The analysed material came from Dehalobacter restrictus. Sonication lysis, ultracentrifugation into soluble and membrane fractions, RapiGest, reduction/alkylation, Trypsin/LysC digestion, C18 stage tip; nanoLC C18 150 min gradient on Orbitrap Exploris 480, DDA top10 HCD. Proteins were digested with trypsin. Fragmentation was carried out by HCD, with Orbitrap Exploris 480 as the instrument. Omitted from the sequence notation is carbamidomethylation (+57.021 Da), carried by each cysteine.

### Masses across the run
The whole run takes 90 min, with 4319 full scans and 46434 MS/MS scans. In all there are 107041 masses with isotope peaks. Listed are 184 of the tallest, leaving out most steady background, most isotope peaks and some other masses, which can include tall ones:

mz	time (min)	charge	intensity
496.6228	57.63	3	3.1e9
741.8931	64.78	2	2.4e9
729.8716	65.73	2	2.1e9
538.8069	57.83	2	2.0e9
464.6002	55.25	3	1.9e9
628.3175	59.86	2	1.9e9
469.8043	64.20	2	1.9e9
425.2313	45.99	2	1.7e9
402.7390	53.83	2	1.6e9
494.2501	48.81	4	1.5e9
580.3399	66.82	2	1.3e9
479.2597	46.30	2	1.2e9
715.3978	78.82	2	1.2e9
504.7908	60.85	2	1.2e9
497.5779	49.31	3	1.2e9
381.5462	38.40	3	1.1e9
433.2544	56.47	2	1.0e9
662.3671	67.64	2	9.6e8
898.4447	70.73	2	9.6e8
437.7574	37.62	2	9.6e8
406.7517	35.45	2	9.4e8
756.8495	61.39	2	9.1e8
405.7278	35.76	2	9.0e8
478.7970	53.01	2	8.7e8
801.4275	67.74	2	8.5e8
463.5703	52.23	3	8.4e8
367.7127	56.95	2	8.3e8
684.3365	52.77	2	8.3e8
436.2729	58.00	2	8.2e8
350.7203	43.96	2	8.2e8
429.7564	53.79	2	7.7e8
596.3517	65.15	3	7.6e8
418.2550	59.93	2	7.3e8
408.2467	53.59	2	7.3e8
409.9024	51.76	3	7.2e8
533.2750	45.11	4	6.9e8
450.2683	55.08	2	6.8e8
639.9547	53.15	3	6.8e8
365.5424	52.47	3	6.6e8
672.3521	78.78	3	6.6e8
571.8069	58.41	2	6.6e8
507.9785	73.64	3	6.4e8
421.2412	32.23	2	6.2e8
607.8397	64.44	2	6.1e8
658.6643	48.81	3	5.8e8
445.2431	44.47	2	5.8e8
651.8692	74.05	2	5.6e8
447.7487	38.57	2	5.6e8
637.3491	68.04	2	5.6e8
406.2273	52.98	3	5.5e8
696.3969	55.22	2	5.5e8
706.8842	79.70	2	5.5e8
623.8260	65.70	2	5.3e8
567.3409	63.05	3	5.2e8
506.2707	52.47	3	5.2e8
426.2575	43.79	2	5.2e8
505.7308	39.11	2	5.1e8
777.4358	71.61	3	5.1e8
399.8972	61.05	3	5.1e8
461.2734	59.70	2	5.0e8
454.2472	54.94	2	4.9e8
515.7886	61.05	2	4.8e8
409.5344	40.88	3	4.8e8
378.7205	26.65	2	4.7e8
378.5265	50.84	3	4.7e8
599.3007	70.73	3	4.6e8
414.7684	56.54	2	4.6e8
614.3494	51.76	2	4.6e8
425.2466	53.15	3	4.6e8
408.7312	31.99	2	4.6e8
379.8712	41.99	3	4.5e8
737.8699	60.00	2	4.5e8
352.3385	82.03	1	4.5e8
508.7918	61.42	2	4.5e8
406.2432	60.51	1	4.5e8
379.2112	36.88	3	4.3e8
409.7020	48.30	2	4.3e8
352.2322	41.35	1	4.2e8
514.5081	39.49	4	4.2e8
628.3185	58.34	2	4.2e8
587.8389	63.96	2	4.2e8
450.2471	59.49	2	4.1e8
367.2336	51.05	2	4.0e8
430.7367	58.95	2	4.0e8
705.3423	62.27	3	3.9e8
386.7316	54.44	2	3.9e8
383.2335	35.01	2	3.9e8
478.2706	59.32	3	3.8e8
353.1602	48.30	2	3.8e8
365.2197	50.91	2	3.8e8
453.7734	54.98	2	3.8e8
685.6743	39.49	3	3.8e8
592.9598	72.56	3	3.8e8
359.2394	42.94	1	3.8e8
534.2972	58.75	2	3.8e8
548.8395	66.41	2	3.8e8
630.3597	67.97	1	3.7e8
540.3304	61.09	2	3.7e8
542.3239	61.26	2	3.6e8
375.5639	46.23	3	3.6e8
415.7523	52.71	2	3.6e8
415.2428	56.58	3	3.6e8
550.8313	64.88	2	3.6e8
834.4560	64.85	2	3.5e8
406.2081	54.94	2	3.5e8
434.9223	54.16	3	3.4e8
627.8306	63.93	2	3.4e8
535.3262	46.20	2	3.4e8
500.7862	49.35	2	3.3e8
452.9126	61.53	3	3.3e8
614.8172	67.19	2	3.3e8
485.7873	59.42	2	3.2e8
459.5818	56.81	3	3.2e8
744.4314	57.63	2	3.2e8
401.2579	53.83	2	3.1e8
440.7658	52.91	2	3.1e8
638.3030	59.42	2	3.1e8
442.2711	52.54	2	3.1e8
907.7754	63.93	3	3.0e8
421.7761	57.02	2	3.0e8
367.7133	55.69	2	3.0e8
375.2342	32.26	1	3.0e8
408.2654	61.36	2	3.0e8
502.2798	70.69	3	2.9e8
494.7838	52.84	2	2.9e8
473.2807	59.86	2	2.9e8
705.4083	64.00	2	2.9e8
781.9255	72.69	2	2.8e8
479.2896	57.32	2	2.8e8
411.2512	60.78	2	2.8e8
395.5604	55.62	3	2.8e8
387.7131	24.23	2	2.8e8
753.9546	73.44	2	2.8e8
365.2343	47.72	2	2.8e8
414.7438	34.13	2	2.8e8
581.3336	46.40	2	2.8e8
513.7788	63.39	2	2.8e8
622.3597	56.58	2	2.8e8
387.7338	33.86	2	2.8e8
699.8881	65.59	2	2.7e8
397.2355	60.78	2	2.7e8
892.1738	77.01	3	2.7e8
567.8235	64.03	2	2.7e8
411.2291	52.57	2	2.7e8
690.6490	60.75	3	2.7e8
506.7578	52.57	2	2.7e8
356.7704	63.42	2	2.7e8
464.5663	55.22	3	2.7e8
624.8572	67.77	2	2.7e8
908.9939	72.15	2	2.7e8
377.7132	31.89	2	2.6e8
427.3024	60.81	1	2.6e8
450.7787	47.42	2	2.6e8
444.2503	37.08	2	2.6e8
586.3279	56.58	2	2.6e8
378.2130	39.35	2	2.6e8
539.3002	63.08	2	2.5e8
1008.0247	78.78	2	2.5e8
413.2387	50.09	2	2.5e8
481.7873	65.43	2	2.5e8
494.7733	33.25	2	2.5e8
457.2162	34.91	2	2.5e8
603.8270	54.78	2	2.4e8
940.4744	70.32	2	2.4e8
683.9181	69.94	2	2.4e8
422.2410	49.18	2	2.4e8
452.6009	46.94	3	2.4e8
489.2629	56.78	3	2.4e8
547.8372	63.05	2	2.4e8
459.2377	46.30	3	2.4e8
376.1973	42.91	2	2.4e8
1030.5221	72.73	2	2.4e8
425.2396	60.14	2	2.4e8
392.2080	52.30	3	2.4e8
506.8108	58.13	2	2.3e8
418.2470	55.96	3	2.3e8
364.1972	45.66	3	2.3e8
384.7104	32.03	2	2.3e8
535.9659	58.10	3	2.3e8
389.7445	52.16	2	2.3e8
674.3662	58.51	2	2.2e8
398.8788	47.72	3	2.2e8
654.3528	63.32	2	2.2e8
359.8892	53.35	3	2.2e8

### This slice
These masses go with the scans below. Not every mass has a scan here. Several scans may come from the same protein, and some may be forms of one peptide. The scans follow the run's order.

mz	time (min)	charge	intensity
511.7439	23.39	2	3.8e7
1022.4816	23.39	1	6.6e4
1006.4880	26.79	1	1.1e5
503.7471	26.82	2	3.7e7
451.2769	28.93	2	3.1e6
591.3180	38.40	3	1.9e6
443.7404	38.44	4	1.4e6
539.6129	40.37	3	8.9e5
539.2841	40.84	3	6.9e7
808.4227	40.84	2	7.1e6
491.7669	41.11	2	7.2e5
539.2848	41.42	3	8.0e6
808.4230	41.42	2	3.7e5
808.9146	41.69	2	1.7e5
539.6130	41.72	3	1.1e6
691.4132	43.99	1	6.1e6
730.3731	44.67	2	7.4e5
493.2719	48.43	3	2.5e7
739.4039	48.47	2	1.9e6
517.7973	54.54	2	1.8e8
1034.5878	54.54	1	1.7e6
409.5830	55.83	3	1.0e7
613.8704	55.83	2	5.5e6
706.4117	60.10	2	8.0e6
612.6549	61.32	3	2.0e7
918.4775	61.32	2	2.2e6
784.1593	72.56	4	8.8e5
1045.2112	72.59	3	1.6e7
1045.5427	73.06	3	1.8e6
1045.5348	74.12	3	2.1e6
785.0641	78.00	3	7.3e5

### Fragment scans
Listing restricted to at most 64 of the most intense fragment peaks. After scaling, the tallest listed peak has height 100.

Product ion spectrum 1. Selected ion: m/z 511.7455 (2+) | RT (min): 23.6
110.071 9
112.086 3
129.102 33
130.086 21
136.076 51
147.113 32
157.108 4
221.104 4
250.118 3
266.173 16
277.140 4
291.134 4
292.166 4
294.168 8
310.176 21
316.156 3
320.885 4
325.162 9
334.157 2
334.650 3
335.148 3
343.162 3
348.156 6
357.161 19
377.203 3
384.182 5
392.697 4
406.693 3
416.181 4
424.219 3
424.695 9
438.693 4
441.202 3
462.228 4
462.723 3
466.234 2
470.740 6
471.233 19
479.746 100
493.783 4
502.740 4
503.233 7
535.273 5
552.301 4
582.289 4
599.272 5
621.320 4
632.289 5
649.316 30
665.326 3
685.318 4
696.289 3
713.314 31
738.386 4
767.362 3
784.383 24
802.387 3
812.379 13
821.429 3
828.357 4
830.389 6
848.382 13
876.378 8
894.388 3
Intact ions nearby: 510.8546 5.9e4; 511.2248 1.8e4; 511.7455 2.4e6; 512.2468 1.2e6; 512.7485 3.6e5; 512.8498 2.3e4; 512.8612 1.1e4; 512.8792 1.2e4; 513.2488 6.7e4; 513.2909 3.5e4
Suggested sequence: RHM(ox)GTNYK
Probability correct: 99%
Source protein: Chaperone protein DnaK (dnaK, A0A857DFR9)
Peak assignments: 479.746 [parent-CH4SO++], 136.076 [Y immonium], 129.102 [y1-H2O+], 147.113 [y1+], 713.314 [b6+], 649.316 [b6-CH4SO+], 130.086 [y1-NH3+], 310.176 [y2+], 357.161 [b6++], 266.173 [a2+], 848.382 [a7+], 812.379 [b7-CH4SO+], 110.071 [H immonium], 294.168 [b2+], 876.378 [b7+], 503.233 [parent-NH3++], 348.156 [b6-H2O++], 599.272 [b5+], 535.273 [b5-CH4SO+], 582.289 [y5+], 502.740 [parent-H2O++], 685.318 [a6+], 277.140 [b2-NH3+], 292.166 [y2-H2O+], 438.693 [b7++], 291.134 [b5-H2O++], 424.219 [y3+], 112.086 [R-NH3 immonium], 441.202 [b3+], 665.326 [y6-CH4SO+], 802.387 [y7-CH4SO+], 377.203 [b3-CH4SO+], 696.289 [b6-NH3+]

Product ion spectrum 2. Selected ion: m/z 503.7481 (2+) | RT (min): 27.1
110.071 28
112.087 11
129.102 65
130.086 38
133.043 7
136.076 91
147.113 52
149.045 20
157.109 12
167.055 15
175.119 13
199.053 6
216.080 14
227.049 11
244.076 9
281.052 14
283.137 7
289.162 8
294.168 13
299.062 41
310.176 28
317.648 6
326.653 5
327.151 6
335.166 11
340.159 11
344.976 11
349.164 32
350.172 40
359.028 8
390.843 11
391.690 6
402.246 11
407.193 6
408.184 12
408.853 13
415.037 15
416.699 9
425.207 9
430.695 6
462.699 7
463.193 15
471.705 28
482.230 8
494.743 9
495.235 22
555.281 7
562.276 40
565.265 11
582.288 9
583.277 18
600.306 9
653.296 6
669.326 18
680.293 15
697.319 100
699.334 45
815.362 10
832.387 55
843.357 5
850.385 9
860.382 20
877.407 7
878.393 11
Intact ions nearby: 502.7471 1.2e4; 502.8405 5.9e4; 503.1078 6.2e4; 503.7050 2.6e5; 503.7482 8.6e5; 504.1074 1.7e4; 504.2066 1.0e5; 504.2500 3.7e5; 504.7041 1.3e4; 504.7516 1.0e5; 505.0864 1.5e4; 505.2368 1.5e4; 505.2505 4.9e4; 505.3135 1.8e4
Against scan 1, the neutral mass is about 15.99 Da lighter. Recurring here: that scan's b2+, y1+, y2+ and y5+. Moved by the same mass, divided by the ion's charge: that scan's b3+ to 425.207, b5+ to 583.277, b6+ to 697.319, b6++ to 349.164, b7+ to 860.382.
Suggested sequence: RHMGTNYK
Probability correct: 99%
Source protein: Chaperone protein DnaK (dnaK, A0A857DFR9)
Peak assignments: 697.319 [b6+], 136.076 [Y immonium], 129.102 [y1-H2O+], 832.387 [a7+], 147.113 [y1+], 130.086 [y1-NH3+], 349.164 [b6++], 110.071 [H immonium], 310.176 [y2+], 495.235 [parent-NH3++], 860.382 [b7+], 583.277 [b5+], 669.326 [a6+], 680.293 [b6-NH3+], 294.168 [b2+], 408.184 [b3-NH3+], 340.159 [b6-H2O++], 565.265 [b5-H2O+], 112.087 [R-NH3 immonium], 582.288 [y5+], 494.743 [parent-H2O++], 425.207 [b3+], 850.385 [y7+], 482.230 [b4+], 283.137 [b5-H2O++], 555.281 [a5+], 407.193 [b3-H2O+], 430.695 [b7++], 843.357 [b7-NH3+]

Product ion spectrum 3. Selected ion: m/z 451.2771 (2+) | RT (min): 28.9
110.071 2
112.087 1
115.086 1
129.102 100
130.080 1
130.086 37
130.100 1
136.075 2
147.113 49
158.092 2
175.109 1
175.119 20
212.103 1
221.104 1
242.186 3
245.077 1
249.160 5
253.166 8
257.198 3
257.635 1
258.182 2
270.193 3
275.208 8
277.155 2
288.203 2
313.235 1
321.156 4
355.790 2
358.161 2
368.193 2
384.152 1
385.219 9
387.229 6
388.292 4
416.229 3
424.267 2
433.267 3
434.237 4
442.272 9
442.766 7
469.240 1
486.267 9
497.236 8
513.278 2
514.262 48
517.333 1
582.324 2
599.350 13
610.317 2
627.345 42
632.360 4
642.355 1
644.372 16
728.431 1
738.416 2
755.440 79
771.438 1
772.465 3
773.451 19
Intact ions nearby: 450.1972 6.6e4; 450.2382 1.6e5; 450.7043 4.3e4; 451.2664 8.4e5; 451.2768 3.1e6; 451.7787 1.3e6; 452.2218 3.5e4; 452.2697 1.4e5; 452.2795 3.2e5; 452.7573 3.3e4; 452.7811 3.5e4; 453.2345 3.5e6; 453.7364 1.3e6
Suggested sequence: IRDELKK
Probability correct: 70%
Source protein: ATP synthase subunit delta (atpH, A0A857DLY1), if the peptide is right
Peak assignments: 129.102 [y1-H2O+], 755.440 [b6+], 147.113 [y1+], 514.262 [b4+], 627.345 [b5+], 130.086 [y1-NH3+], 599.350 [a5+], 385.219 [b3+], 486.267 [a4+], 442.272 [parent-H2O++], 497.236 [b4-NH3+], 253.166 [b2-NH3+], 275.208 [y2+], 442.766 [parent-NH3++], 388.292 [y3+], 632.360 [y5+], 270.193 [b2+], 257.198 [y2-H2O+], 242.186 [internal LK], 610.317 [b5-NH3+], 368.193 [b3-NH3+], 738.416 [b6-NH3+], 258.182 [y2-NH3+], 358.161 [internal DEL], 112.087 [R-NH3 immonium], 517.333 [y4+], 771.438 [y6-NH3+], 245.077 [internal DE], 257.635 [b4++]

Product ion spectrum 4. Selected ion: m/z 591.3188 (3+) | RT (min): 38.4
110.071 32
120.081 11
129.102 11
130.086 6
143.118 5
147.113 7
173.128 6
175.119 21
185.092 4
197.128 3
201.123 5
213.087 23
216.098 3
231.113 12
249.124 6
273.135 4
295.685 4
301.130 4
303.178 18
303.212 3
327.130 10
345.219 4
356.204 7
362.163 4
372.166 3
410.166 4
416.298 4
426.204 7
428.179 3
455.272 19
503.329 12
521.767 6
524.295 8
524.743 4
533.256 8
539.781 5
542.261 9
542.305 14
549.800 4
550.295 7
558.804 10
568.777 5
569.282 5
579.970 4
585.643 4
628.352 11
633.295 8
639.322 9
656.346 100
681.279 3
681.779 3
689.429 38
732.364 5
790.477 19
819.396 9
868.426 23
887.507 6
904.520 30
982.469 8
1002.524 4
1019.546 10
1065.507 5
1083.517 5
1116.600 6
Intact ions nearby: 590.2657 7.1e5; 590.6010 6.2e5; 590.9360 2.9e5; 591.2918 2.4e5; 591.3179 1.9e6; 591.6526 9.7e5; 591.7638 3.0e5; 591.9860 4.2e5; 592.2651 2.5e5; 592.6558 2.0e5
Suggested sequence: RQAVSNPDNTVSSIKR
Probability correct: 99%
Source protein: Chaperone protein DnaK (dnaK, A0A857DFR9)
Peak assignments: 656.346 [b6+], 689.429 [y6+], 904.520 [y8+], 868.426 [b8+], 213.087 [internal PD], 175.119 [y1+], 455.272 [b4+], 790.477 [y7+], 542.305 [b5+], 503.329 [y4+], 628.352 [a6+], 327.130 [internal NPD], 558.804 [y10++], 1019.546 [y9+], 542.261 [b10++], 639.322 [b6-NH3+], 533.256 [b10-H2O++], 982.469 [b9+], 524.295 [b5-H2O+], 356.204 [b3+], 550.295 [y10-NH3++], 426.204 [b8-NH3++], 1116.600 [y10+], 173.128 [internal TV-CO], 201.123 [internal TV], 1065.507 [b10-H2O+], 1083.517 [b10+], 549.800 [y10-H2O++], 295.685 [y5++], 345.219 [y6++], 1002.524 [y9-NH3+], 185.092 [internal PD-CO], 416.298 [y3+], 585.643 [parent-NH3+++], 428.179 [internal PDNT], 216.098 [internal NT], 303.212 [y2+]

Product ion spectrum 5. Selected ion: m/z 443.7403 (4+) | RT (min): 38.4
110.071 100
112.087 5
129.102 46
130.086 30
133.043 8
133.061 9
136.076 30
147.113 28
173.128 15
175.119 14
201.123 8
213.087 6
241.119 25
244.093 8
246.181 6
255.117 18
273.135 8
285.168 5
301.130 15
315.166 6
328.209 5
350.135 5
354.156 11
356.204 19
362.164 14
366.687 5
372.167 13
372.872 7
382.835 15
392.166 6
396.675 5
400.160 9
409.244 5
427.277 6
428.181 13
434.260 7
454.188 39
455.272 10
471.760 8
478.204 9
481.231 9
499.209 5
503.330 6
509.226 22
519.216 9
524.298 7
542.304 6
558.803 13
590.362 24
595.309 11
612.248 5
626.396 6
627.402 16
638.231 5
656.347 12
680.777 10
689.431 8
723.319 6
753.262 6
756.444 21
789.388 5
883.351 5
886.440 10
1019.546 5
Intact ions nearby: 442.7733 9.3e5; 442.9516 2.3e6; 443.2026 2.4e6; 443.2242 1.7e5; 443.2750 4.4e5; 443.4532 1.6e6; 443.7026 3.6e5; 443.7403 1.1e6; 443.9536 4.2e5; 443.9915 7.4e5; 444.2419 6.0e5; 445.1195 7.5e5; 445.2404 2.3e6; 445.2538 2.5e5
The same neutral mass as scan 4, at another charge and at about the same time. Shared peaks include that scan's b4+, b5+, b6+, y1+, y4+, y6+, y9+ and y10++.
Suggested sequence: RQAVSNPDNTVSSIKR
Probability correct: 99%
Source protein: Chaperone protein DnaK (dnaK, A0A857DFR9)
Peak assignments: 590.362 [y5+], 356.204 [b3+], 175.119 [y1+], 558.803 [y10++], 656.347 [b6+], 455.272 [b4+], 689.431 [y6+], 524.298 [b5-H2O+], 372.872 [y10+++], 542.304 [b5+], 503.330 [y4+], 427.277 [a4+], 112.087 [R-NH3 immonium], 1019.546 [y9+], 285.168 [b2+], 328.209 [a3+]

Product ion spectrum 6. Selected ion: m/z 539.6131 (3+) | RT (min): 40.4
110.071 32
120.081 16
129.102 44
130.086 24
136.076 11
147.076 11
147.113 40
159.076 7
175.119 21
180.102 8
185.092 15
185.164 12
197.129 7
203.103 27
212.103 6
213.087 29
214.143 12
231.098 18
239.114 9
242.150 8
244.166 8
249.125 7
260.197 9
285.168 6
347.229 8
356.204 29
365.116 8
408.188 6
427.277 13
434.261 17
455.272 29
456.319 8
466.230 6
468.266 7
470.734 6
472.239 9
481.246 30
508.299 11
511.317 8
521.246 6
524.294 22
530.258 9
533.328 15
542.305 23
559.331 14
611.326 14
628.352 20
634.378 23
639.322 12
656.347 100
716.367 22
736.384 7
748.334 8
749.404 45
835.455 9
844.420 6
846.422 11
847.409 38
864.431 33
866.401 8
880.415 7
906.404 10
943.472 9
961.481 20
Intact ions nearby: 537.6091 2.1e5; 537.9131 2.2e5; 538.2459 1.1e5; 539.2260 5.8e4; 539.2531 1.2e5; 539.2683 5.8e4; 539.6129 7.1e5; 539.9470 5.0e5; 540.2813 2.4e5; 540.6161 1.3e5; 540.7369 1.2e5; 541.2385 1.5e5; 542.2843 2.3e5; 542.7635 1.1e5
Relative to scan 5, this peptide measures about 155.11 Da lighter. Recurring here: that scan's b2+, b3+, b4+, b5+ and b6+. Moved by the same mass, divided by the ion's charge: scan 5's y9+ to 864.431 (y8+ here), y10++ to 481.246 (y9++ here).
Suggested sequence: RQAVSNPDN(deam)TVSSIK
Probability correct: 99%
Source protein: Chaperone protein DnaK (dnaK, A0A857DFR9)
Peak assignments: 656.347 [b6+], 749.404 [y7+], 129.102 [y1-H2O+], 147.113 [y1+], 847.409 [y8-NH3+], 864.431 [y8+], 481.246 [y9++], 213.087 [internal PD], 455.272 [b4+], 356.204 [b3+], 130.086 [y1-NH3+], 542.305 [b5+], 634.378 [y6+], 524.294 [b5-H2O+], 961.481 [y9+], 628.352 [a6+], 434.261 [y4+], 533.328 [y5+], 185.092 [internal PD-CO], 427.277 [a4+], 639.322 [b6-NH3+], 846.422 [y8-H2O+], 260.197 [y2+], 943.472 [y9-H2O+], 472.239 [y9-H2O++], 347.229 [y3+], 285.168 [b2+], 212.103 [internal NP]

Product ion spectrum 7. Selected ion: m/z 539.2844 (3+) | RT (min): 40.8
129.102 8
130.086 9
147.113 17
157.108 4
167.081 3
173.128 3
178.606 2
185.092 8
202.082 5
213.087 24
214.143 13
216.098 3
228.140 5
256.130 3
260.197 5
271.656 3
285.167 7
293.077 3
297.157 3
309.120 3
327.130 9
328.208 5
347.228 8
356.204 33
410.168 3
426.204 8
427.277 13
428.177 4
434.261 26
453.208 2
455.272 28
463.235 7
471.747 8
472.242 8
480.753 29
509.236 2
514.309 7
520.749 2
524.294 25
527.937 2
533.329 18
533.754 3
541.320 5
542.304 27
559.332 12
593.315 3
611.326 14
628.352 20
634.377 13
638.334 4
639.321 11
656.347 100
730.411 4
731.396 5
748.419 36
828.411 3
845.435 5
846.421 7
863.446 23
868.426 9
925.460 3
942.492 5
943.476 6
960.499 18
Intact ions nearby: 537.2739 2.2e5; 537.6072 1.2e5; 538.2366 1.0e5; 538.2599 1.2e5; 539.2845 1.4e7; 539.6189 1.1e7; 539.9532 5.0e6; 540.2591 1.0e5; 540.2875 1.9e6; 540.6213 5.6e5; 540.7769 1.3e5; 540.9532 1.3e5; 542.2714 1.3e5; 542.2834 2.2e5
Against scan 6, the neutral mass is about 0.99 Da lighter. Shared peaks include that scan's b5+, b6+, y1+, y2+, y3+, y4+, y5+ and y6+. Shifted by that mass, divided by the ion's charge: that scan's y7+ to 748.419, y8+ to 863.446, y9+ to 960.499, y9++ to 480.753.
Suggested sequence: RQAVSNPDNTVSSIK
Probability correct: 99%
Source protein: Chaperone protein DnaK (dnaK, A0A857DFR9)
Peak assignments: 656.347 [b6+], 748.419 [y7+], 356.204 [b3+], 480.753 [y9++], 455.272 [b4+], 542.304 [b5+], 434.261 [y4+], 524.294 [b5-H2O+], 213.087 [internal PD], 863.446 [y8+], 628.352 [a6+], 960.499 [y9+], 533.329 [y5+], 147.113 [y1+], 634.377 [y6+], 427.277 [a4+], 639.321 [b6-NH3+], 868.426 [b8+], 130.086 [y1-NH3+], 327.130 [internal NPD], 472.242 [y9-NH3++], 471.747 [y9-H2O++], 347.228 [y3+], 426.204 [b8-NH3++], 129.102 [y1-H2O+], 185.092 [internal PD-CO], 846.421 [y8-NH3+], 514.309 [a5+], 285.167 [b2+], 943.476 [y9-NH3+], 731.396 [y7-NH3+], 942.492 [y9-H2O+], 845.435 [y8-H2O+], 228.140 [b4++], 202.082 [internal SN], 260.197 [y2+], 328.208 [a3+], 730.411 [y7-H2O+], 428.177 [internal PDNT], 638.334 [b6-H2O+], 216.098 [internal NT], 271.656 [b5++], 533.754 [b10-NH3++], 178.606 [b3++]

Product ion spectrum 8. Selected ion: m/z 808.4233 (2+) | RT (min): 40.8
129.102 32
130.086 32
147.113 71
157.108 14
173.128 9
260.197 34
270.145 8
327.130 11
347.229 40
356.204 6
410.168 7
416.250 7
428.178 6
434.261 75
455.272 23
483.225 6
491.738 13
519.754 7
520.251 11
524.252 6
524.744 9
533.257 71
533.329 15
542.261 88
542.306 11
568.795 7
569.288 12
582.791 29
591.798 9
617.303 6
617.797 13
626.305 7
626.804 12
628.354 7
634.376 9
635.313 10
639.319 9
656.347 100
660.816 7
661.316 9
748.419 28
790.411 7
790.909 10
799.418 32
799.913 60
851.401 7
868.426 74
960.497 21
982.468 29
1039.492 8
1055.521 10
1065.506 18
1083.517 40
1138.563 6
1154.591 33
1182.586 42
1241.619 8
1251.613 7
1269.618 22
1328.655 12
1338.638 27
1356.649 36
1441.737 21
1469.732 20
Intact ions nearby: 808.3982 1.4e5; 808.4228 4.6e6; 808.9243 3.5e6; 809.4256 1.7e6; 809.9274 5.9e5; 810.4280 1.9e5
The same neutral mass as scan 7, in a different charge state and at about the same time. Recurring here: scan 7's y1+, y2+, y3+, y4+, y5+, y6+, y7+ and y9+.
Suggested sequence: RQAVSNPDNTVSSIK
Probability correct: 99%
Source protein: Chaperone protein DnaK (dnaK, A0A857DFR9)
Peak assignments: 656.347 [b6+], 542.261 [b10++], 434.261 [y4+], 868.426 [b8+], 147.113 [y1+], 533.257 [b10-H2O++], 799.913 [parent-NH3++], 1182.586 [b11+], 1083.517 [b10+], 347.229 [y3+], 1356.649 [b13+], 260.197 [y2+], 1154.591 [a11+], 129.102 [y1-H2O+], 130.086 [y1-NH3+], 799.418 [parent-H2O++], 982.468 [b9+], 582.791 [b11-H2O++], 748.419 [y7+], 1338.638 [b13-H2O+], 455.272 [b4+], 1269.618 [b12+], 1441.737 [y14-H2O+], 960.497 [y9+], 1469.732 [b14+], 1065.506 [b10-H2O+], 533.329 [y5+], 491.738 [b9++], 1328.655 [a13+], 626.804 [b12-NH3++], 542.306 [b5+], 327.130 [internal NPD], 1055.521 [a10+], 635.313 [b12++], 591.798 [b11++], 639.319 [b6-NH3+], 634.376 [y6+], 1241.619 [a12+], 416.250 [y4-H2O+], 628.354 [a6+], 1251.613 [b12-H2O+], 626.305 [b12-H2O++], 851.401 [b8-NH3+], 483.225 [b9-NH3++], 428.178 [internal PDNT], 356.204 [b3+]

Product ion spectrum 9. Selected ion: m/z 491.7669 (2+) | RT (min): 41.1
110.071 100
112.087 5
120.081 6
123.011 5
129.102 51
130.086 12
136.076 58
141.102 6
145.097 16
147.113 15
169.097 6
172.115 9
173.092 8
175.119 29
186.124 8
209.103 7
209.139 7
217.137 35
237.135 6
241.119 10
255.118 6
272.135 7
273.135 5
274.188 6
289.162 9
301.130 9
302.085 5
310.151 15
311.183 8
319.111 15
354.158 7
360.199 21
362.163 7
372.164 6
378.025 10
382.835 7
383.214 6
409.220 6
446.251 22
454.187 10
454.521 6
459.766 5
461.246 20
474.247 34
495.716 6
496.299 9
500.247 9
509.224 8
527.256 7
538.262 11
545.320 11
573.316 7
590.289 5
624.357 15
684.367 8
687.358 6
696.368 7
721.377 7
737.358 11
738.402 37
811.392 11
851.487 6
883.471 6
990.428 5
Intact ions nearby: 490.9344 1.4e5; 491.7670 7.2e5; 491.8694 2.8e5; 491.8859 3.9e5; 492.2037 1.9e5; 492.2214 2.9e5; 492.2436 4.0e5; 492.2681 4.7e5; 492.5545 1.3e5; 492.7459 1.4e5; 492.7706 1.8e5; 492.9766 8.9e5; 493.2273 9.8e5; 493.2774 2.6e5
Suggested sequence: MLNGALAHR
Probability correct: 99%
Source protein: ATP synthase subunit delta (atpH, A0A857DLY1)
Peak assignments: 110.071 [H immonium], 738.402 [y7+], 217.137 [a2+], 175.119 [y1+], 624.357 [y6+], 496.299 [y4+], 721.377 [y7-NH3+], 383.214 [y3+], 851.487 [y8+], 112.087 [R-NH3 immonium]

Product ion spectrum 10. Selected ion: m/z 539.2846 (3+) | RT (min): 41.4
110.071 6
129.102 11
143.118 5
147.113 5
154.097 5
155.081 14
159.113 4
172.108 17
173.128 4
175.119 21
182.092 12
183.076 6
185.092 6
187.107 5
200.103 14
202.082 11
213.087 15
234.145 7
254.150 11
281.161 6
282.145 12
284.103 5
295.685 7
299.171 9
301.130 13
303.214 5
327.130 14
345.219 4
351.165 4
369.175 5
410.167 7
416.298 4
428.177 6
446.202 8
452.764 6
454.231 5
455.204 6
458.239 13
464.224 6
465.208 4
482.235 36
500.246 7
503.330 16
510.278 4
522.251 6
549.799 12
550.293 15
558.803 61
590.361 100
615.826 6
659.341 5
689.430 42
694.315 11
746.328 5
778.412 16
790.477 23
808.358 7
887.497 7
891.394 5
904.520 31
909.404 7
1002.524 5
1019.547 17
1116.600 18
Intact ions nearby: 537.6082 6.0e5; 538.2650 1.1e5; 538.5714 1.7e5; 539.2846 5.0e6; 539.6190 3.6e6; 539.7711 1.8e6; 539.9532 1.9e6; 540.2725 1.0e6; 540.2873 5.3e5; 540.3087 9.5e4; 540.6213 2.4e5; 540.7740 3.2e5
Against scan 5, the neutral mass is about 156.10 Da lighter. The peaks in common include that scan's y1+, y4+, y5+, y6+, y9+ and y10++. Shifted by that mass: scan 5's b3+ to 200.103 (b2+ here), b4+ to 299.171 (b3+ here), b6+ to 500.246 (b5+ here).
Suggested sequence: QAVSNPDNTVSSIKR
Probability correct: 99%
Source protein: Chaperone protein DnaK (dnaK, A0A857DFR9)
Peak assignments: 590.361 [y5+], 558.803 [y10++], 689.430 [y6+], 482.235 [b5-H2O+], 904.520 [y8+], 790.477 [y7+], 175.119 [y1+], 1116.600 [y10+], 1019.547 [y9+], 172.108 [a2+], 503.330 [y4+], 213.087 [internal PD], 550.293 [y10-NH3++], 327.130 [internal NPD], 200.103 [b2+], 282.145 [b3-NH3+], 549.799 [y10-H2O++], 182.092 [b2-H2O+], 202.082 [internal SN], 694.315 [b7-H2O+], 299.171 [b3+], 808.358 [b8-H2O+], 295.685 [y5++], 500.246 [b5+], 909.404 [b9-H2O+], 887.497 [y8-NH3+], 452.764 [y8++], 185.092 [internal PD-CO], 428.177 [internal PDNT], 281.161 [b3-H2O+], 615.826 [y11++], 183.076 [b2-NH3+], 303.214 [y2+], 659.341 [y12++], 187.107 [internal VS], 1002.524 [y9-NH3+], 369.175 [b4-NH3+], 416.298 [y3+], 510.278 [y9++], 345.219 [y6++], 159.113 [internal VS-CO]

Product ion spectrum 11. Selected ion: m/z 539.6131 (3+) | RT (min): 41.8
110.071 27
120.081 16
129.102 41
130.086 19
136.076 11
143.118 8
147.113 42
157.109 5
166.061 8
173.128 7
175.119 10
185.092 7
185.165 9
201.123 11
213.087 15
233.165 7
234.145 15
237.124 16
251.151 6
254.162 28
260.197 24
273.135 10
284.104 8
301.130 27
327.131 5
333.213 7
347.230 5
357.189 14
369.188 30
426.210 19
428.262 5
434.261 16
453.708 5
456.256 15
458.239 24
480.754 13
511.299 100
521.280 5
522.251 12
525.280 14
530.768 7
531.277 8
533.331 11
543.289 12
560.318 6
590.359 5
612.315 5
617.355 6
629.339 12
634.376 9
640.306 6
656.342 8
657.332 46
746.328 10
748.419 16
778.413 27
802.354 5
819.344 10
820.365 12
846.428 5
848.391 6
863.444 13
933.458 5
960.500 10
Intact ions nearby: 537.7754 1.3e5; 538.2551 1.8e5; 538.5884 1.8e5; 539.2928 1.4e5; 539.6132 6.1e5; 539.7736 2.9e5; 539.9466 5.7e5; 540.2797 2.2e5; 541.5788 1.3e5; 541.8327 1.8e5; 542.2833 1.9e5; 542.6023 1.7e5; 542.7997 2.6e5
The same precursor as scan 6. A modification may sit on another residue here, which would move the fragments between the two sites. Shared peaks include scan 6's y1+, y2+, y3+, y4+, y5+ and y6+.
Suggested sequence: RQ(deam)AVSNPDNTVSSIK
Probability correct: 98%
Source protein: Chaperone protein DnaK (dnaK, A0A857DFR9)
Peak assignments: 657.332 [b6+], 147.113 [y1+], 129.102 [y1-H2O+], 260.197 [y2+], 130.086 [y1-NH3+], 748.419 [y7+], 434.261 [y4+], 456.256 [b4+], 357.189 [b3+], 525.280 [b5-H2O+], 480.754 [y9++], 863.444 [y8+], 543.289 [b5+], 629.339 [a6+], 533.331 [y5+], 960.500 [y9+], 634.376 [y6+], 640.306 [b6-NH3+], 617.355 [y6-NH3+], 327.131 [internal NPD], 428.262 [a4+], 347.230 [y3+], 846.428 [y8-NH3+]

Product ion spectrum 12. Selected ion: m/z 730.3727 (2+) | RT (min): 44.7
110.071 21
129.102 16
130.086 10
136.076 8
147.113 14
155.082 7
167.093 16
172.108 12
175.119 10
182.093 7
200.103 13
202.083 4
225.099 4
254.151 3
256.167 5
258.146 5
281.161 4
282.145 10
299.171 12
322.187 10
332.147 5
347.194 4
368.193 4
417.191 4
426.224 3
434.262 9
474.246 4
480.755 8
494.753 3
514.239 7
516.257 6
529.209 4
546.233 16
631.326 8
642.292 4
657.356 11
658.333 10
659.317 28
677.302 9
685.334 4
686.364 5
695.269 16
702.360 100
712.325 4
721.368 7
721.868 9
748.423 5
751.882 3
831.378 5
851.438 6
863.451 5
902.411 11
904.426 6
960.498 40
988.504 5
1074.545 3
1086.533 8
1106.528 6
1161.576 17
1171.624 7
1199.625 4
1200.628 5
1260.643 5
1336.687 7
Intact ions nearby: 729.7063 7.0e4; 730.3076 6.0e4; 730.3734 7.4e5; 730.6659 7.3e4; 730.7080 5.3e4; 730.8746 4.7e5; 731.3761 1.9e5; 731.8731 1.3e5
Compared with scan 7, the neutral mass is about 156.10 Da lighter. Shared peaks include that scan's y1+, y4+, y7+, y8+, y9+ and y9++. Shifted by that mass: that scan's b3+ to 200.103 (b2+ here), b4+ to 299.171 (b3+ here), b8+ to 712.325 (b7+ here).
Suggested sequence: QAVSNPDNTVSSIK
Probability correct: 99%
Source protein: Chaperone protein DnaK (dnaK, A0A857DFR9)
Peak assignments: 960.498 [y9+], 1161.576 [y11+], 129.102 [y1-H2O+], 147.113 [y1+], 200.103 [b2+], 299.171 [b3+], 172.108 [a2+], 282.145 [b3-NH3+], 130.086 [y1-NH3+], 434.262 [y4+], 721.868 [parent-NH3++], 480.755 [y9++], 721.368 [parent-H2O++], 182.093 [b2-H2O+], 748.423 [y7+], 1260.643 [y12+], 863.451 [y8+], 258.146 [internal AVS], 281.161 [b3-H2O+], 368.193 [b4-H2O+], 712.325 [b7+], 1074.545 [y10+]

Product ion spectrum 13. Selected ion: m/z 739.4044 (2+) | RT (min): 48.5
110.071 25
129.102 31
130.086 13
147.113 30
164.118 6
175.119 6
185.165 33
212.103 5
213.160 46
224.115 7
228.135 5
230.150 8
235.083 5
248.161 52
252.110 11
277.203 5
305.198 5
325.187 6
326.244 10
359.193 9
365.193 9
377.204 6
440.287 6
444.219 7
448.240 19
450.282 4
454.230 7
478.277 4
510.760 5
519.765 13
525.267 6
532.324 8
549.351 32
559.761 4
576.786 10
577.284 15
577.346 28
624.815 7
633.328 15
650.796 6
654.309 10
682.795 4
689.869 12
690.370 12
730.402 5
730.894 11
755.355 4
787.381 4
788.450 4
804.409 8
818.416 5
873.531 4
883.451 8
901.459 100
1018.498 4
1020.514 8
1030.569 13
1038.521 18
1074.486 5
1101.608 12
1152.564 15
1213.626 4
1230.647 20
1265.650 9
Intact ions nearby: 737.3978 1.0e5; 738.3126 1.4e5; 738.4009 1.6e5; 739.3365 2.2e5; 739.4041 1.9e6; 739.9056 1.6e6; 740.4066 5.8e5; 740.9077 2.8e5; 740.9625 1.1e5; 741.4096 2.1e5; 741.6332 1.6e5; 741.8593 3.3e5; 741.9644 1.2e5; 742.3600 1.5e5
Suggested sequence: VLLNHPNIEAETK
Probability correct: 99%
Source protein: ATP synthase subunit delta (atpH, A0A857DLY1)
Peak assignments: 901.459 [y8+], 248.161 [y2+], 213.160 [b2+], 185.165 [a2+], 549.351 [a5+], 129.102 [y1-H2O+], 147.113 [y1+], 577.346 [b5+], 110.071 [H immonium], 1230.647 [b11+], 448.240 [y4+], 1038.521 [y9+], 577.284 [y5+], 633.328 [y11++], 1152.564 [y10+], 130.086 [y1-NH3+], 519.765 [y9++], 1030.569 [b9+], 690.370 [y6+], 1101.608 [b10+], 689.869 [y12++], 730.894 [parent-NH3++], 252.110 [internal NH], 654.309 [internal PNIEAE], 576.786 [y10++], 326.244 [b3+], 365.193 [internal LNH], 359.193 [y3-H2O+], 1265.650 [y11+], 883.451 [y8-H2O+], 230.150 [y2-H2O+], 804.409 [y7+], 1020.514 [y9-H2O+], 224.115 [internal NH-CO], 454.230 [internal PNIE], 624.815 [y11-NH3++], 525.267 [internal PNIEA], 377.204 [y3+], 325.187 [internal PNI], 440.287 [b4+], 228.135 [internal LN], 212.103 [internal PN], 510.760 [y9-H2O++], 730.402 [parent-H2O++], 1213.626 [b11-NH3+], 478.277 [internal LLNH], 787.381 [y7-NH3+]

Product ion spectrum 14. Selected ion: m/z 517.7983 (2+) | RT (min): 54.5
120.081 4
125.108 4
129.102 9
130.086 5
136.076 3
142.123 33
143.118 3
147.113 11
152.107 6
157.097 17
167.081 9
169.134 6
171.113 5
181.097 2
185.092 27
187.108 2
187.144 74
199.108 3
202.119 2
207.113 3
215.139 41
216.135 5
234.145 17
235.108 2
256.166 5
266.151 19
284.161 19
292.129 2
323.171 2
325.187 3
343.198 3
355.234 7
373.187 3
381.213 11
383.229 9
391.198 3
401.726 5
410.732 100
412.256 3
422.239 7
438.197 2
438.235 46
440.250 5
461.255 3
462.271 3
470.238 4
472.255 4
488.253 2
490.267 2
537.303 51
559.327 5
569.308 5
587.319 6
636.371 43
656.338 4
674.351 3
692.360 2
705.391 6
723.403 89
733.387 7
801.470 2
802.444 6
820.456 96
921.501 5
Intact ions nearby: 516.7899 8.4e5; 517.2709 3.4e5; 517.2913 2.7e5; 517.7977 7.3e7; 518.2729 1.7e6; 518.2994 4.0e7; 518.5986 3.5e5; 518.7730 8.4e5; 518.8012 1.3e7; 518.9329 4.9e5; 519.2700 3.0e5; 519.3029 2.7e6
Suggested sequence: ITPSVVGFSK
Probability correct: 99%
Source protein: Chaperone protein DnaK (dnaK, A0A857DFR9)
Peak assignments: 410.732 [y8++], 820.456 [y8+], 723.403 [y7+], 187.144 [a2+], 537.303 [y5+], 438.235 [y4+], 636.371 [y6+], 215.139 [b2+], 185.092 [internal PS], 284.161 [internal PSV], 266.151 [internal PSV-H2O], 157.097 [internal VG], 234.145 [y2+], 381.213 [y3+], 147.113 [y1+], 167.081 [internal PS-H2O], 383.229 [internal PSVV], 129.102 [y1-H2O+], 705.391 [y7-H2O+], 802.444 [y8-H2O+], 587.319 [internal PSVVGF], 921.501 [y9+], 216.135 [y2-H2O+], 171.113 [internal TP-CO], 401.726 [y8-H2O++], 256.166 [internal VVG], 130.086 [y1-NH3+], 440.250 [internal PSVVG], 120.081 [F immonium], 199.108 [internal TP], 343.198 [internal SVVG], 207.113 [internal FS-CO], 461.255 [y9++], 391.198 [internal VGFS], 292.129 [internal GFS], 181.097 [internal TP-H2O], 187.108 [internal SV], 235.108 [internal FS]

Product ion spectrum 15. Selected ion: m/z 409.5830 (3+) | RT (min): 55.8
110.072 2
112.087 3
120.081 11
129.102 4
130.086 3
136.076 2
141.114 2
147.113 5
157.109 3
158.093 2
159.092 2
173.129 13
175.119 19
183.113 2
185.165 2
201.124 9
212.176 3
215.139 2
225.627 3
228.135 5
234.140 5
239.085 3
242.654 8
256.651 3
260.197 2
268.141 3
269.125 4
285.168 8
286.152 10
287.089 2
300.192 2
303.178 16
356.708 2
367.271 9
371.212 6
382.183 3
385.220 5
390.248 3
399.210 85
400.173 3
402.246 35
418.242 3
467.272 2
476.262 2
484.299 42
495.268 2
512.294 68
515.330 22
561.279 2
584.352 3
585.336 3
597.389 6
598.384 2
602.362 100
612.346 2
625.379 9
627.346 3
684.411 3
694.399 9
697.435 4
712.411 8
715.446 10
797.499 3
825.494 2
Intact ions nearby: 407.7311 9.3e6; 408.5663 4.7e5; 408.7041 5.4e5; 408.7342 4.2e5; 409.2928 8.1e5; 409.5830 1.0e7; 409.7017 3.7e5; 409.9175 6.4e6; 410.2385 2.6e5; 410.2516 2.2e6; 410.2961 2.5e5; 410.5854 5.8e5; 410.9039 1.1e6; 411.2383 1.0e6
Suggested sequence: RQNLLSLVQR
Probability correct: 99%
Source protein: ATP synthase subunit delta (atpH, A0A857DLY1)
Peak assignments: 602.362 [y5+], 399.210 [b3+], 512.294 [b4+], 484.299 [a4+], 402.246 [y3+], 515.330 [y4+], 175.119 [y1+], 303.178 [y2+], 173.129 [internal LS-CO], 286.152 [y2-NH3+], 715.446 [y6+], 694.399 [b6-H2O+], 625.379 [b5+], 201.124 [internal LS], 712.411 [b6+], 285.168 [b2+], 371.212 [a3+], 385.220 [y3-NH3+], 228.135 [internal NL], 697.435 [y6-H2O+], 268.141 [b2-NH3+], 256.651 [b4++], 684.411 [a6+], 382.183 [b3-NH3+], 584.352 [y5-H2O+], 797.499 [a7+], 157.109 [y1-H2O+], 112.087 [R-NH3 immonium], 585.336 [y5-NH3+], 158.093 [y1-NH3+], 825.494 [b7+], 356.708 [b6++], 183.113 [internal LS-H2O], 495.268 [b4-NH3+], 300.192 [internal SLV]

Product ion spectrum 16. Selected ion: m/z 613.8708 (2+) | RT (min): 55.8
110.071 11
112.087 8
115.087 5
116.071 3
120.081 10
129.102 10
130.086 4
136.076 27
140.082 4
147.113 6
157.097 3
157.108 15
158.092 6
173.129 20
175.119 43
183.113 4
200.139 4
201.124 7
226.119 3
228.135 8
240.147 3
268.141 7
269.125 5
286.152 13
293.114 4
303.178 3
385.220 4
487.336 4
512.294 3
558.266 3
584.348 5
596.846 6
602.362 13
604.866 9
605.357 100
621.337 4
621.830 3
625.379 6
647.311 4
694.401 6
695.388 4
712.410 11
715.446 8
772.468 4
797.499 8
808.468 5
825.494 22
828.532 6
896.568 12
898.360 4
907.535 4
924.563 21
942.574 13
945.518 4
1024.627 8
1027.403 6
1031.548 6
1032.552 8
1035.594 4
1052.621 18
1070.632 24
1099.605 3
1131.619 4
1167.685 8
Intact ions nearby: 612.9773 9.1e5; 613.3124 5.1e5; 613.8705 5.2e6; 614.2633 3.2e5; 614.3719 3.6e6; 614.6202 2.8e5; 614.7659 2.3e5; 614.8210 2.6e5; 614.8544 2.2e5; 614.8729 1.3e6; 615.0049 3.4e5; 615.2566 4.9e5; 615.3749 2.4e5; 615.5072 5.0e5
The same neutral mass as scan 15, in a different charge state and at about the same time. Shared peaks include that scan's b4+, b5+, b6+, b7+, y1+, y2+, y5+ and y6+.
Suggested sequence: RQNLLSLVQR
Probability correct: 99%
Source protein: ATP synthase subunit delta (atpH, A0A857DLY1)
Peak assignments: 605.357 [parent-NH3++], 175.119 [y1+], 1070.632 [y9+], 825.494 [b7+], 924.563 [b8+], 173.129 [internal LS-CO], 1052.621 [b9+], 157.108 [y1-H2O+], 602.362 [y5+], 942.574 [y8+], 286.152 [y2-NH3+], 896.568 [a8+], 712.410 [b6+], 604.866 [parent-H2O++], 1024.627 [a9+], 228.135 [internal NL], 715.446 [y6+], 797.499 [a7+], 112.087 [R-NH3 immonium], 201.124 [internal LS], 268.141 [b2-NH3+], 158.092 [y1-NH3+], 694.401 [b6-H2O+], 625.379 [b5+], 828.532 [y7+], 808.468 [b7-NH3+], 584.348 [y5-H2O+], 183.113 [internal LS-H2O], 200.139 [internal NL-CO], 385.220 [y3-NH3+], 695.388 [b6-NH3+], 907.535 [b8-NH3+], 1035.594 [b9-NH3+], 303.178 [y2+], 512.294 [b4+]

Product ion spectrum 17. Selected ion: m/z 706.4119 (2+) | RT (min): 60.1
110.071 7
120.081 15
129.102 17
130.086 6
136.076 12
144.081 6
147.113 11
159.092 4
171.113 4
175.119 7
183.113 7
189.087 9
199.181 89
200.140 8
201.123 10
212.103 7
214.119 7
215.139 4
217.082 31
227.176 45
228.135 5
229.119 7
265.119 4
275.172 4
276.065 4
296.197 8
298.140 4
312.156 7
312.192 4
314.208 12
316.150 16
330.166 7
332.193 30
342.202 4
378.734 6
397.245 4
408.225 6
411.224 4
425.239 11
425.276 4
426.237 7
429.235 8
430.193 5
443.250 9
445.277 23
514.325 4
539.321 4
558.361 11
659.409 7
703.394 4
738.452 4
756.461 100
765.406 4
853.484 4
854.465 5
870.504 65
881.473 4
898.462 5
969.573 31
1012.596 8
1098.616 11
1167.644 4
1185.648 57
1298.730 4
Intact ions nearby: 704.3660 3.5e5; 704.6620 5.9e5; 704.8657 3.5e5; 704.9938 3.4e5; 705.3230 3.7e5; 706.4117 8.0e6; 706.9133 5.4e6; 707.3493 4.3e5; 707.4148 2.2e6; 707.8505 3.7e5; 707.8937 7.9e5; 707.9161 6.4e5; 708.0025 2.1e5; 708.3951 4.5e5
Suggested sequence: LLSEVNPTLIGGAK
Probability correct: 99%
Source protein: ATP synthase subunit delta (atpH, A0A857DLY1)
Peak assignments: 756.461 [y8+], 199.181 [a2+], 870.504 [y9+], 1185.648 [y12+], 227.176 [b2+], 217.082 [internal SE], 969.573 [y10+], 332.193 [y4+], 445.277 [y5+], 129.102 [y1-H2O+], 316.150 [internal SEV], 314.208 [b3+], 1098.616 [y11+], 558.361 [y6+], 425.239 [b4-H2O+], 147.113 [y1+], 201.123 [y2-NH3+], 443.250 [b4+], 189.087 [internal SE-CO], 296.197 [b3-H2O+], 429.235 [internal LSEV], 200.140 [y2-H2O+], 212.103 [internal NP], 312.156 [internal LSE-H2O], 330.166 [internal LSE], 229.119 [internal EV], 426.237 [internal NPTL], 214.119 [internal VN], 659.409 [y7+], 378.734 [y8++], 130.086 [y1-NH3+], 854.465 [b8+], 228.135 [internal IGG], 430.193 [internal SEVN], 312.192 [internal PTL], 275.172 [y3+], 298.140 [internal SEV-H2O], 539.321 [internal PTLIGG], 738.452 [y8-H2O+], 171.113 [internal IG], 1298.730 [y13+], 853.484 [y9-NH3+], 215.139 [internal TL], 425.276 [internal PTLI], 1167.644 [y12-H2O+]

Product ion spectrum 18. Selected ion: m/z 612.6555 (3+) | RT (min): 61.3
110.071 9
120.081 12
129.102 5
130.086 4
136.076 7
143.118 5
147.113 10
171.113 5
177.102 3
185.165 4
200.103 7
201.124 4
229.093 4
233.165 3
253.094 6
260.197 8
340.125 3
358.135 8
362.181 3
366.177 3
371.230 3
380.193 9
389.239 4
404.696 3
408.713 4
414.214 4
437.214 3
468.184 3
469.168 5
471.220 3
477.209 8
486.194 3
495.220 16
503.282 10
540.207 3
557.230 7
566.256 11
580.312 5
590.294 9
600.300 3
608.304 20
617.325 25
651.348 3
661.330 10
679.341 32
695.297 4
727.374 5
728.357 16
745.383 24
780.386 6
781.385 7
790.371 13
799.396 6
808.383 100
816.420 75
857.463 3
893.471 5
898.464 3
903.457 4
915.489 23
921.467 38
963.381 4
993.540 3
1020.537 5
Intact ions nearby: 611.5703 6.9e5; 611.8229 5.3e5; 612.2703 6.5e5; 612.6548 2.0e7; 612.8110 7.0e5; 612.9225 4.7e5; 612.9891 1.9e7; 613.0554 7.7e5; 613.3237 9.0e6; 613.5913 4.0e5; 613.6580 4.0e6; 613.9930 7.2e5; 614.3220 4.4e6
Suggested sequence: ELHDLAEIVAQNNELK
Probability correct: 99%
Source protein: ATP synthase subunit delta (atpH, A0A857DLY1)
Peak assignments: 808.383 [b7+], 816.420 [y7+], 921.467 [b8+], 679.341 [b6+], 617.325 [y5+], 745.383 [y6+], 915.489 [y8+], 608.304 [b5+], 495.220 [b4+], 728.357 [y6-NH3+], 790.371 [b7-H2O+], 503.282 [y4+], 147.113 [y1+], 661.330 [b6-H2O+], 590.294 [b5-H2O+], 110.071 [H immonium], 380.193 [b3+], 260.197 [y2+], 477.209 [b4-H2O+], 358.135 [internal NNE], 200.103 [internal AQ], 799.396 [y7-NH3+], 780.386 [a7+], 253.094 [internal HD], 893.471 [a8+], 1020.537 [b9+], 129.102 [y1-H2O+], 580.312 [a5+], 143.118 [internal VA-CO], 727.374 [y6-H2O+], 171.113 [internal VA], 130.086 [y1-NH3+], 229.093 [internal NN], 408.713 [y7++], 903.457 [b8-H2O+], 389.239 [y3+], 366.177 [internal LHD], 371.230 [y3-H2O+], 486.194 [internal QNNE], 898.464 [y8-NH3+], 600.300 [y5-NH3+], 340.125 [internal NNE-H2O], 404.696 [b7++], 471.220 [internal NNEL], 651.348 [a6+], 437.214 [internal HDLA], 362.181 [b3-H2O+]

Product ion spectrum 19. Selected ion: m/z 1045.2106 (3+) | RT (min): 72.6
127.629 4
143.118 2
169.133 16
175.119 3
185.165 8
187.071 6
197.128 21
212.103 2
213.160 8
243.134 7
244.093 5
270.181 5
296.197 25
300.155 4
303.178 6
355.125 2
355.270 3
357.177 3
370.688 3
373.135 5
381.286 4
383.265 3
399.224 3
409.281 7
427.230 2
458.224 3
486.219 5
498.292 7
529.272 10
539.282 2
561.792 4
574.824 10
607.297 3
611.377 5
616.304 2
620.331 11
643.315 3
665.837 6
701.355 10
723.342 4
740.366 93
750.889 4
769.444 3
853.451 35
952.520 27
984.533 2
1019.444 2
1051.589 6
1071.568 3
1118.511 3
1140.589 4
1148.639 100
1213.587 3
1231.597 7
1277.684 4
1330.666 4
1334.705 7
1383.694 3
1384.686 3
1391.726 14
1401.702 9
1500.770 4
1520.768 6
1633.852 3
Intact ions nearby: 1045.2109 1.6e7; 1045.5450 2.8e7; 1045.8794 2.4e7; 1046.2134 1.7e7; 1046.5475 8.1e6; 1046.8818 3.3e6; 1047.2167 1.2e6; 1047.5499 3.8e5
Suggested sequence: VIGIDLGTTNSCVAVLEGGEPVVIPNPEGAR
Probability correct: 99%
Source protein: Chaperone protein DnaK (dnaK, A0A857DFR9)
Peak assignments: 1148.639 [y11+], 740.366 [y7+], 853.451 [y8+], 952.520 [y9+], 296.197 [internal PVV], 197.128 [internal PV], 169.133 [internal PV-CO], 1391.726 [y14+], 529.272 [y5+], 574.824 [y11++], 1401.702 [b14+], 185.165 [a2+], 213.160 [b2+], 409.281 [internal PVVI], 498.292 [b5+], 1334.705 [y13+], 1231.597 [b12+], 243.134 [internal LE], 303.178 [y3+], 1520.768 [y15+], 1051.589 [y10+], 187.071 [internal EG], 611.377 [b6+], 270.181 [b3+], 244.093 [internal EGG], 373.135 [internal EGGE], 1500.770 [b15+], 1330.666 [b13+], 1277.684 [y12+], 300.155 [internal LEG], 723.342 [y7-NH3+], 399.224 [internal IGID], 175.119 [y1+], 370.688 [y7++], 355.270 [a4+], 643.315 [y6+], 1384.686 [b14-NH3+], 1383.694 [b14-H2O+], 1071.568 [b11+], 357.177 [internal LEGG], 383.265 [b4+], 1633.852 [y16+], 769.444 [b8+], 1213.587 [b12-H2O+], 212.103 [internal PN], 984.533 [b10+], 427.230 [y8++]

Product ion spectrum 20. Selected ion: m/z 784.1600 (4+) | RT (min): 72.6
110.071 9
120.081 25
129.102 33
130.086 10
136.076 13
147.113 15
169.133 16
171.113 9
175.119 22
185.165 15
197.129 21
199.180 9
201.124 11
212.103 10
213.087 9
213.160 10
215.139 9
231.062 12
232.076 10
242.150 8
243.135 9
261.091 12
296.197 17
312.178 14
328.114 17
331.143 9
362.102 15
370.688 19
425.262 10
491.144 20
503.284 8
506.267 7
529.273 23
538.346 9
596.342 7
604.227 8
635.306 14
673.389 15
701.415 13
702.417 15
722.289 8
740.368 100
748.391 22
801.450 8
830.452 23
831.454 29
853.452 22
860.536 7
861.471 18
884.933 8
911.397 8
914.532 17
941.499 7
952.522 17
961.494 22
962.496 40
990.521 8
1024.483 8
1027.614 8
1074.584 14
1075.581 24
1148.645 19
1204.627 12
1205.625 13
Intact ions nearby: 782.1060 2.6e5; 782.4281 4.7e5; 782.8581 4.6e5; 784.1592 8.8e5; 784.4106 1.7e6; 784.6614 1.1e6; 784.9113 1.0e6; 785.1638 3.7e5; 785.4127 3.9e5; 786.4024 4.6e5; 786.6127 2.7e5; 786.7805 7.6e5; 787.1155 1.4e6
Same neutral mass as scan 19, at another charge and at about the same time. Shared peaks include scan 19's b2+, y1+, y5+, y7+, y7++, y8+, y9+ and y11+.
Suggested sequence: VIGIDLGTTNSCVAVLEGGEPVVIPNPEGAR
Probability correct: 60%
Source protein: Chaperone protein DnaK (dnaK, A0A857DFR9), if the peptide is right
Peak assignments: 740.368 [y7+], 529.273 [y5+], 853.452 [y8+], 175.119 [y1+], 1148.645 [y11+], 370.688 [y7++], 952.522 [y9+], 296.197 [internal PVV], 185.165 [a2+], 213.160 [b2+], 331.143 [internal CVA]

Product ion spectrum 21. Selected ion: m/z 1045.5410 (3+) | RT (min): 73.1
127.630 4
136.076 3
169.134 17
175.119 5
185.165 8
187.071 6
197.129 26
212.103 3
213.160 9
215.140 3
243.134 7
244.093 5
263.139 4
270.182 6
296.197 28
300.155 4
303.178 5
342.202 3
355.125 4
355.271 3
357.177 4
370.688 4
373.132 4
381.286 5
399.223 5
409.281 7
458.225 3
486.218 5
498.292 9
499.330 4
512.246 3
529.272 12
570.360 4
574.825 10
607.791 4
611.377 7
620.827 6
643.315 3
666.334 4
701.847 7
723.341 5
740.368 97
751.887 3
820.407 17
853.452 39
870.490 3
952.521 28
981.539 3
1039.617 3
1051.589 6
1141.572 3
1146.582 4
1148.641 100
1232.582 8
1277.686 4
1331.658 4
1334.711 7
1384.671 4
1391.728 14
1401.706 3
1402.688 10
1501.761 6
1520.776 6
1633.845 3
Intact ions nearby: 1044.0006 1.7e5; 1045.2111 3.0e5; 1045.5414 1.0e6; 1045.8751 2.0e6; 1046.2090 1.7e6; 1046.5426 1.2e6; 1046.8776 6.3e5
Compared with scan 19, this peptide measures about 0.99 Da heavier. Recurring here: that scan's y10+, y11+, y11++, y12+, y13+, y14+, y15+ and y16+. Shifted by that mass: scan 19's b12+ to 1232.582, b13+ to 1331.658, b14+ to 1402.688, b15+ to 1501.761.
Suggested sequence: VIGIDLGTTN(deam)SCVAVLEGGEPVVIPNPEGAR
Probability correct: 95%
Source protein: Chaperone protein DnaK (dnaK, A0A857DFR9)
Peak assignments: 1148.641 [y11+], 740.368 [y7+], 853.452 [y8+], 952.521 [y9+], 296.197 [internal PVV], 197.129 [internal PV], 169.134 [internal PV-CO], 1391.728 [y14+], 529.272 [y5+], 574.825 [y11++], 1402.688 [b14+], 498.292 [b5+], 213.160 [b2+], 185.165 [a2+], 1232.582 [b12+], 409.281 [internal PVVI], 243.134 [internal LE], 611.377 [b6+], 1334.711 [y13+], 1520.776 [y15+], 1051.589 [y10+], 1501.761 [b15+], 270.182 [b3+], 187.071 [internal EG], 303.178 [y3+], 244.093 [internal EGG], 399.223 [internal IGID], 175.119 [y1+], 723.341 [y7-NH3+], 1384.671 [b14-H2O+], 370.688 [y7++], 1331.658 [b13+], 357.177 [internal LEGG], 300.155 [internal LEG], 1277.686 [y12+], 342.202 [internal IDL], 1633.845 [y16+], 212.103 [internal PN], 215.140 [internal LE-CO], 643.315 [y6+], 512.246 [y5-NH3+], 751.887 [y15-H2O++], 870.490 [b9+]

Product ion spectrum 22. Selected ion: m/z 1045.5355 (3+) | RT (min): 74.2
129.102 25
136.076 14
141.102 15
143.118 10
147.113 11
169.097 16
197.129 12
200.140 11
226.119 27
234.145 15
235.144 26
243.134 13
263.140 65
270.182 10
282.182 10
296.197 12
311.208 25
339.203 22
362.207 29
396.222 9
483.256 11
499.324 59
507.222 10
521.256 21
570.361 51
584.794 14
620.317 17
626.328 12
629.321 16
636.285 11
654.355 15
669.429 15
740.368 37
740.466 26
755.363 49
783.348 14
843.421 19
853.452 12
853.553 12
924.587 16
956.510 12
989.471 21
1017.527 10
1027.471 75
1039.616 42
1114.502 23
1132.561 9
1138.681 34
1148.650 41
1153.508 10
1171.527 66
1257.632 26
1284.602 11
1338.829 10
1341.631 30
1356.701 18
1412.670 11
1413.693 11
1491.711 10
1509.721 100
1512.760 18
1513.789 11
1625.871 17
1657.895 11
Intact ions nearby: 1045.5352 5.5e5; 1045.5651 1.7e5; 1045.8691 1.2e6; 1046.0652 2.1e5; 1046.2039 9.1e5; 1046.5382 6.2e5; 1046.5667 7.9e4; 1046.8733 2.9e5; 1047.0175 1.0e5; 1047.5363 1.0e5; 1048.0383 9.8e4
Same precursor as scan 21. The peaks in common include that scan's b3+, y7+, y8+ and y11+.
Suggested sequence: VIGIDLGTTN(deam)SCVAVLEGGEPVVIPNPEGAR
Probability correct: 50%
Other candidates: VIGIDLGTTNSCVAVLEGGEPVVIPNPEGAR as its M+1 isotope (10%)
Deamidation and a 13C precursor both add about 1 Da.
Source protein: Chaperone protein DnaK (dnaK, A0A857DFR9), if the peptide is right
Peak assignments (first sequence): 1148.650 [y11+], 740.368 [y7+], 853.452 [y8+], 270.182 [b3+]

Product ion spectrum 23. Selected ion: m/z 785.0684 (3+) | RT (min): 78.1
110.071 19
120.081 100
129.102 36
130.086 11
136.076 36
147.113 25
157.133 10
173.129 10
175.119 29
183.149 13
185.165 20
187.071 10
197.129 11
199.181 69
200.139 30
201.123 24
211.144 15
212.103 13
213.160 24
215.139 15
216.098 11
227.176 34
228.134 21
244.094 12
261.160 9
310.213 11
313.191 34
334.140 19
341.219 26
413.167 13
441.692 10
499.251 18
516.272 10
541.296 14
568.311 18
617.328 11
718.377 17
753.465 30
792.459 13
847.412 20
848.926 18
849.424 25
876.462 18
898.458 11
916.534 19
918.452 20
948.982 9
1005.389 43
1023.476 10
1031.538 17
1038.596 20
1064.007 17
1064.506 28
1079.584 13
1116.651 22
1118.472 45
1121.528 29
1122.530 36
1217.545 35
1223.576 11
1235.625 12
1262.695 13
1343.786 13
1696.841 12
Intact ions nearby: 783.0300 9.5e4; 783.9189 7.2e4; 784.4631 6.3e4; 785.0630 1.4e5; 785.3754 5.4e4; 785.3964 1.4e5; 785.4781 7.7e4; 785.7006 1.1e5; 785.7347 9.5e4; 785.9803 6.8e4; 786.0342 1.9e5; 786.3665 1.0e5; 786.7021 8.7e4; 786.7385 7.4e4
Suggested sequence: ILDDTVSDMTSHFVYLLIDR
Probability correct: 85%
Source protein: ATP synthase subunit delta (atpH, A0A857DLY1)
Peak assignments: 120.081 [F immonium], 199.181 [a2+], 136.076 [Y immonium], 227.176 [b2+], 175.119 [y1+], 1064.506 [y18++ M+1], 849.424 [y14++ M+1], 1038.596 [y8+], 110.071 [H immonium], 848.926 [y14++], 1064.007 [y18++], 1262.695 [y10+], 792.459 [y6+], 1696.841 [y14+], 898.458 [y15++], 948.982 [y16++]

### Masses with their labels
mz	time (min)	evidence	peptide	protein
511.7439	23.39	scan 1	RHM(ox)GTNYK	dnaK
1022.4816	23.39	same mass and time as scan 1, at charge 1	RHM(ox)GTNYK	dnaK
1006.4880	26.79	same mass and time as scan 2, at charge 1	RHMGTNYK	dnaK
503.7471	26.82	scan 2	RHMGTNYK	dnaK
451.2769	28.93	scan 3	IRDELKK (uncertain)	atpH, if the peptide is right
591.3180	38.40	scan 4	RQAVSNPDNTVSSIKR	dnaK
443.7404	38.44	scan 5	RQAVSNPDNTVSSIKR	dnaK
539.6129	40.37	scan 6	RQAVSNPDN(deam)TVSSIK	dnaK
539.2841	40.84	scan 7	RQAVSNPDNTVSSIK	dnaK
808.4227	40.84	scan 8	RQAVSNPDNTVSSIK	dnaK
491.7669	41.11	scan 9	MLNGALAHR	atpH
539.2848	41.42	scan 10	QAVSNPDNTVSSIKR	dnaK
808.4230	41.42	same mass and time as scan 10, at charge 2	QAVSNPDNTVSSIKR	dnaK
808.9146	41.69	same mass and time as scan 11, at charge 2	RQ(deam)AVSNPDNTVSSIK	dnaK
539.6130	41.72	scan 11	RQ(deam)AVSNPDNTVSSIK	dnaK
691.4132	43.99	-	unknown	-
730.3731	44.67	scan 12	QAVSNPDNTVSSIK	dnaK
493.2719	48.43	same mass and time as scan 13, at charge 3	VLLNHPNIEAETK	atpH
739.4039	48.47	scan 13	VLLNHPNIEAETK	atpH
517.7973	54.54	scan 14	ITPSVVGFSK	dnaK
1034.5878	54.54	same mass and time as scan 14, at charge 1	ITPSVVGFSK	dnaK
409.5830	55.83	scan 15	RQNLLSLVQR	atpH
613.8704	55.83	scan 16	RQNLLSLVQR	atpH
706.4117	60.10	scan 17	LLSEVNPTLIGGAK	atpH
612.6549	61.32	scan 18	ELHDLAEIVAQNNELK	atpH
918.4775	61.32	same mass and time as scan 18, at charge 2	ELHDLAEIVAQNNELK	atpH
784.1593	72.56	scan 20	VIGIDLGTTNSCVAVLEGGEPVVIPNPEGAR (uncertain)	dnaK, if the peptide is right
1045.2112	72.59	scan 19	VIGIDLGTTNSCVAVLEGGEPVVIPNPEGAR	dnaK
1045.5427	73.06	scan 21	VIGIDLGTTN(deam)SCVAVLEGGEPVVIPNPEGAR	dnaK
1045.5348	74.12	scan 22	VIGIDLGTTN(deam)SCVAVLEGGEPVVIPNPEGAR (uncertain)	dnaK, if the peptide is right
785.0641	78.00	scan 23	ILDDTVSDMTSHFVYLLIDR	atpH

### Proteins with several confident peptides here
- Scans 1, 2, 4, 5, 6, 7, 8, 10, 11, 12, 14, 19 and 21: 7 peptides of Chaperone protein DnaK (dnaK, A0A857DFR9). These scans cover residues 4-44 and 56-78 of its 619 residues. Scans 20 and 22 may belong here too.
- Scans 9, 13, 15, 16, 17, 18 and 23: 6 peptides of ATP synthase subunit delta (atpH, A0A857DLY1). These scans cover residues 1-9, 30-58, 65-84, 86-95 and 140-153 of its 190 residues. Scan 3 may belong here too.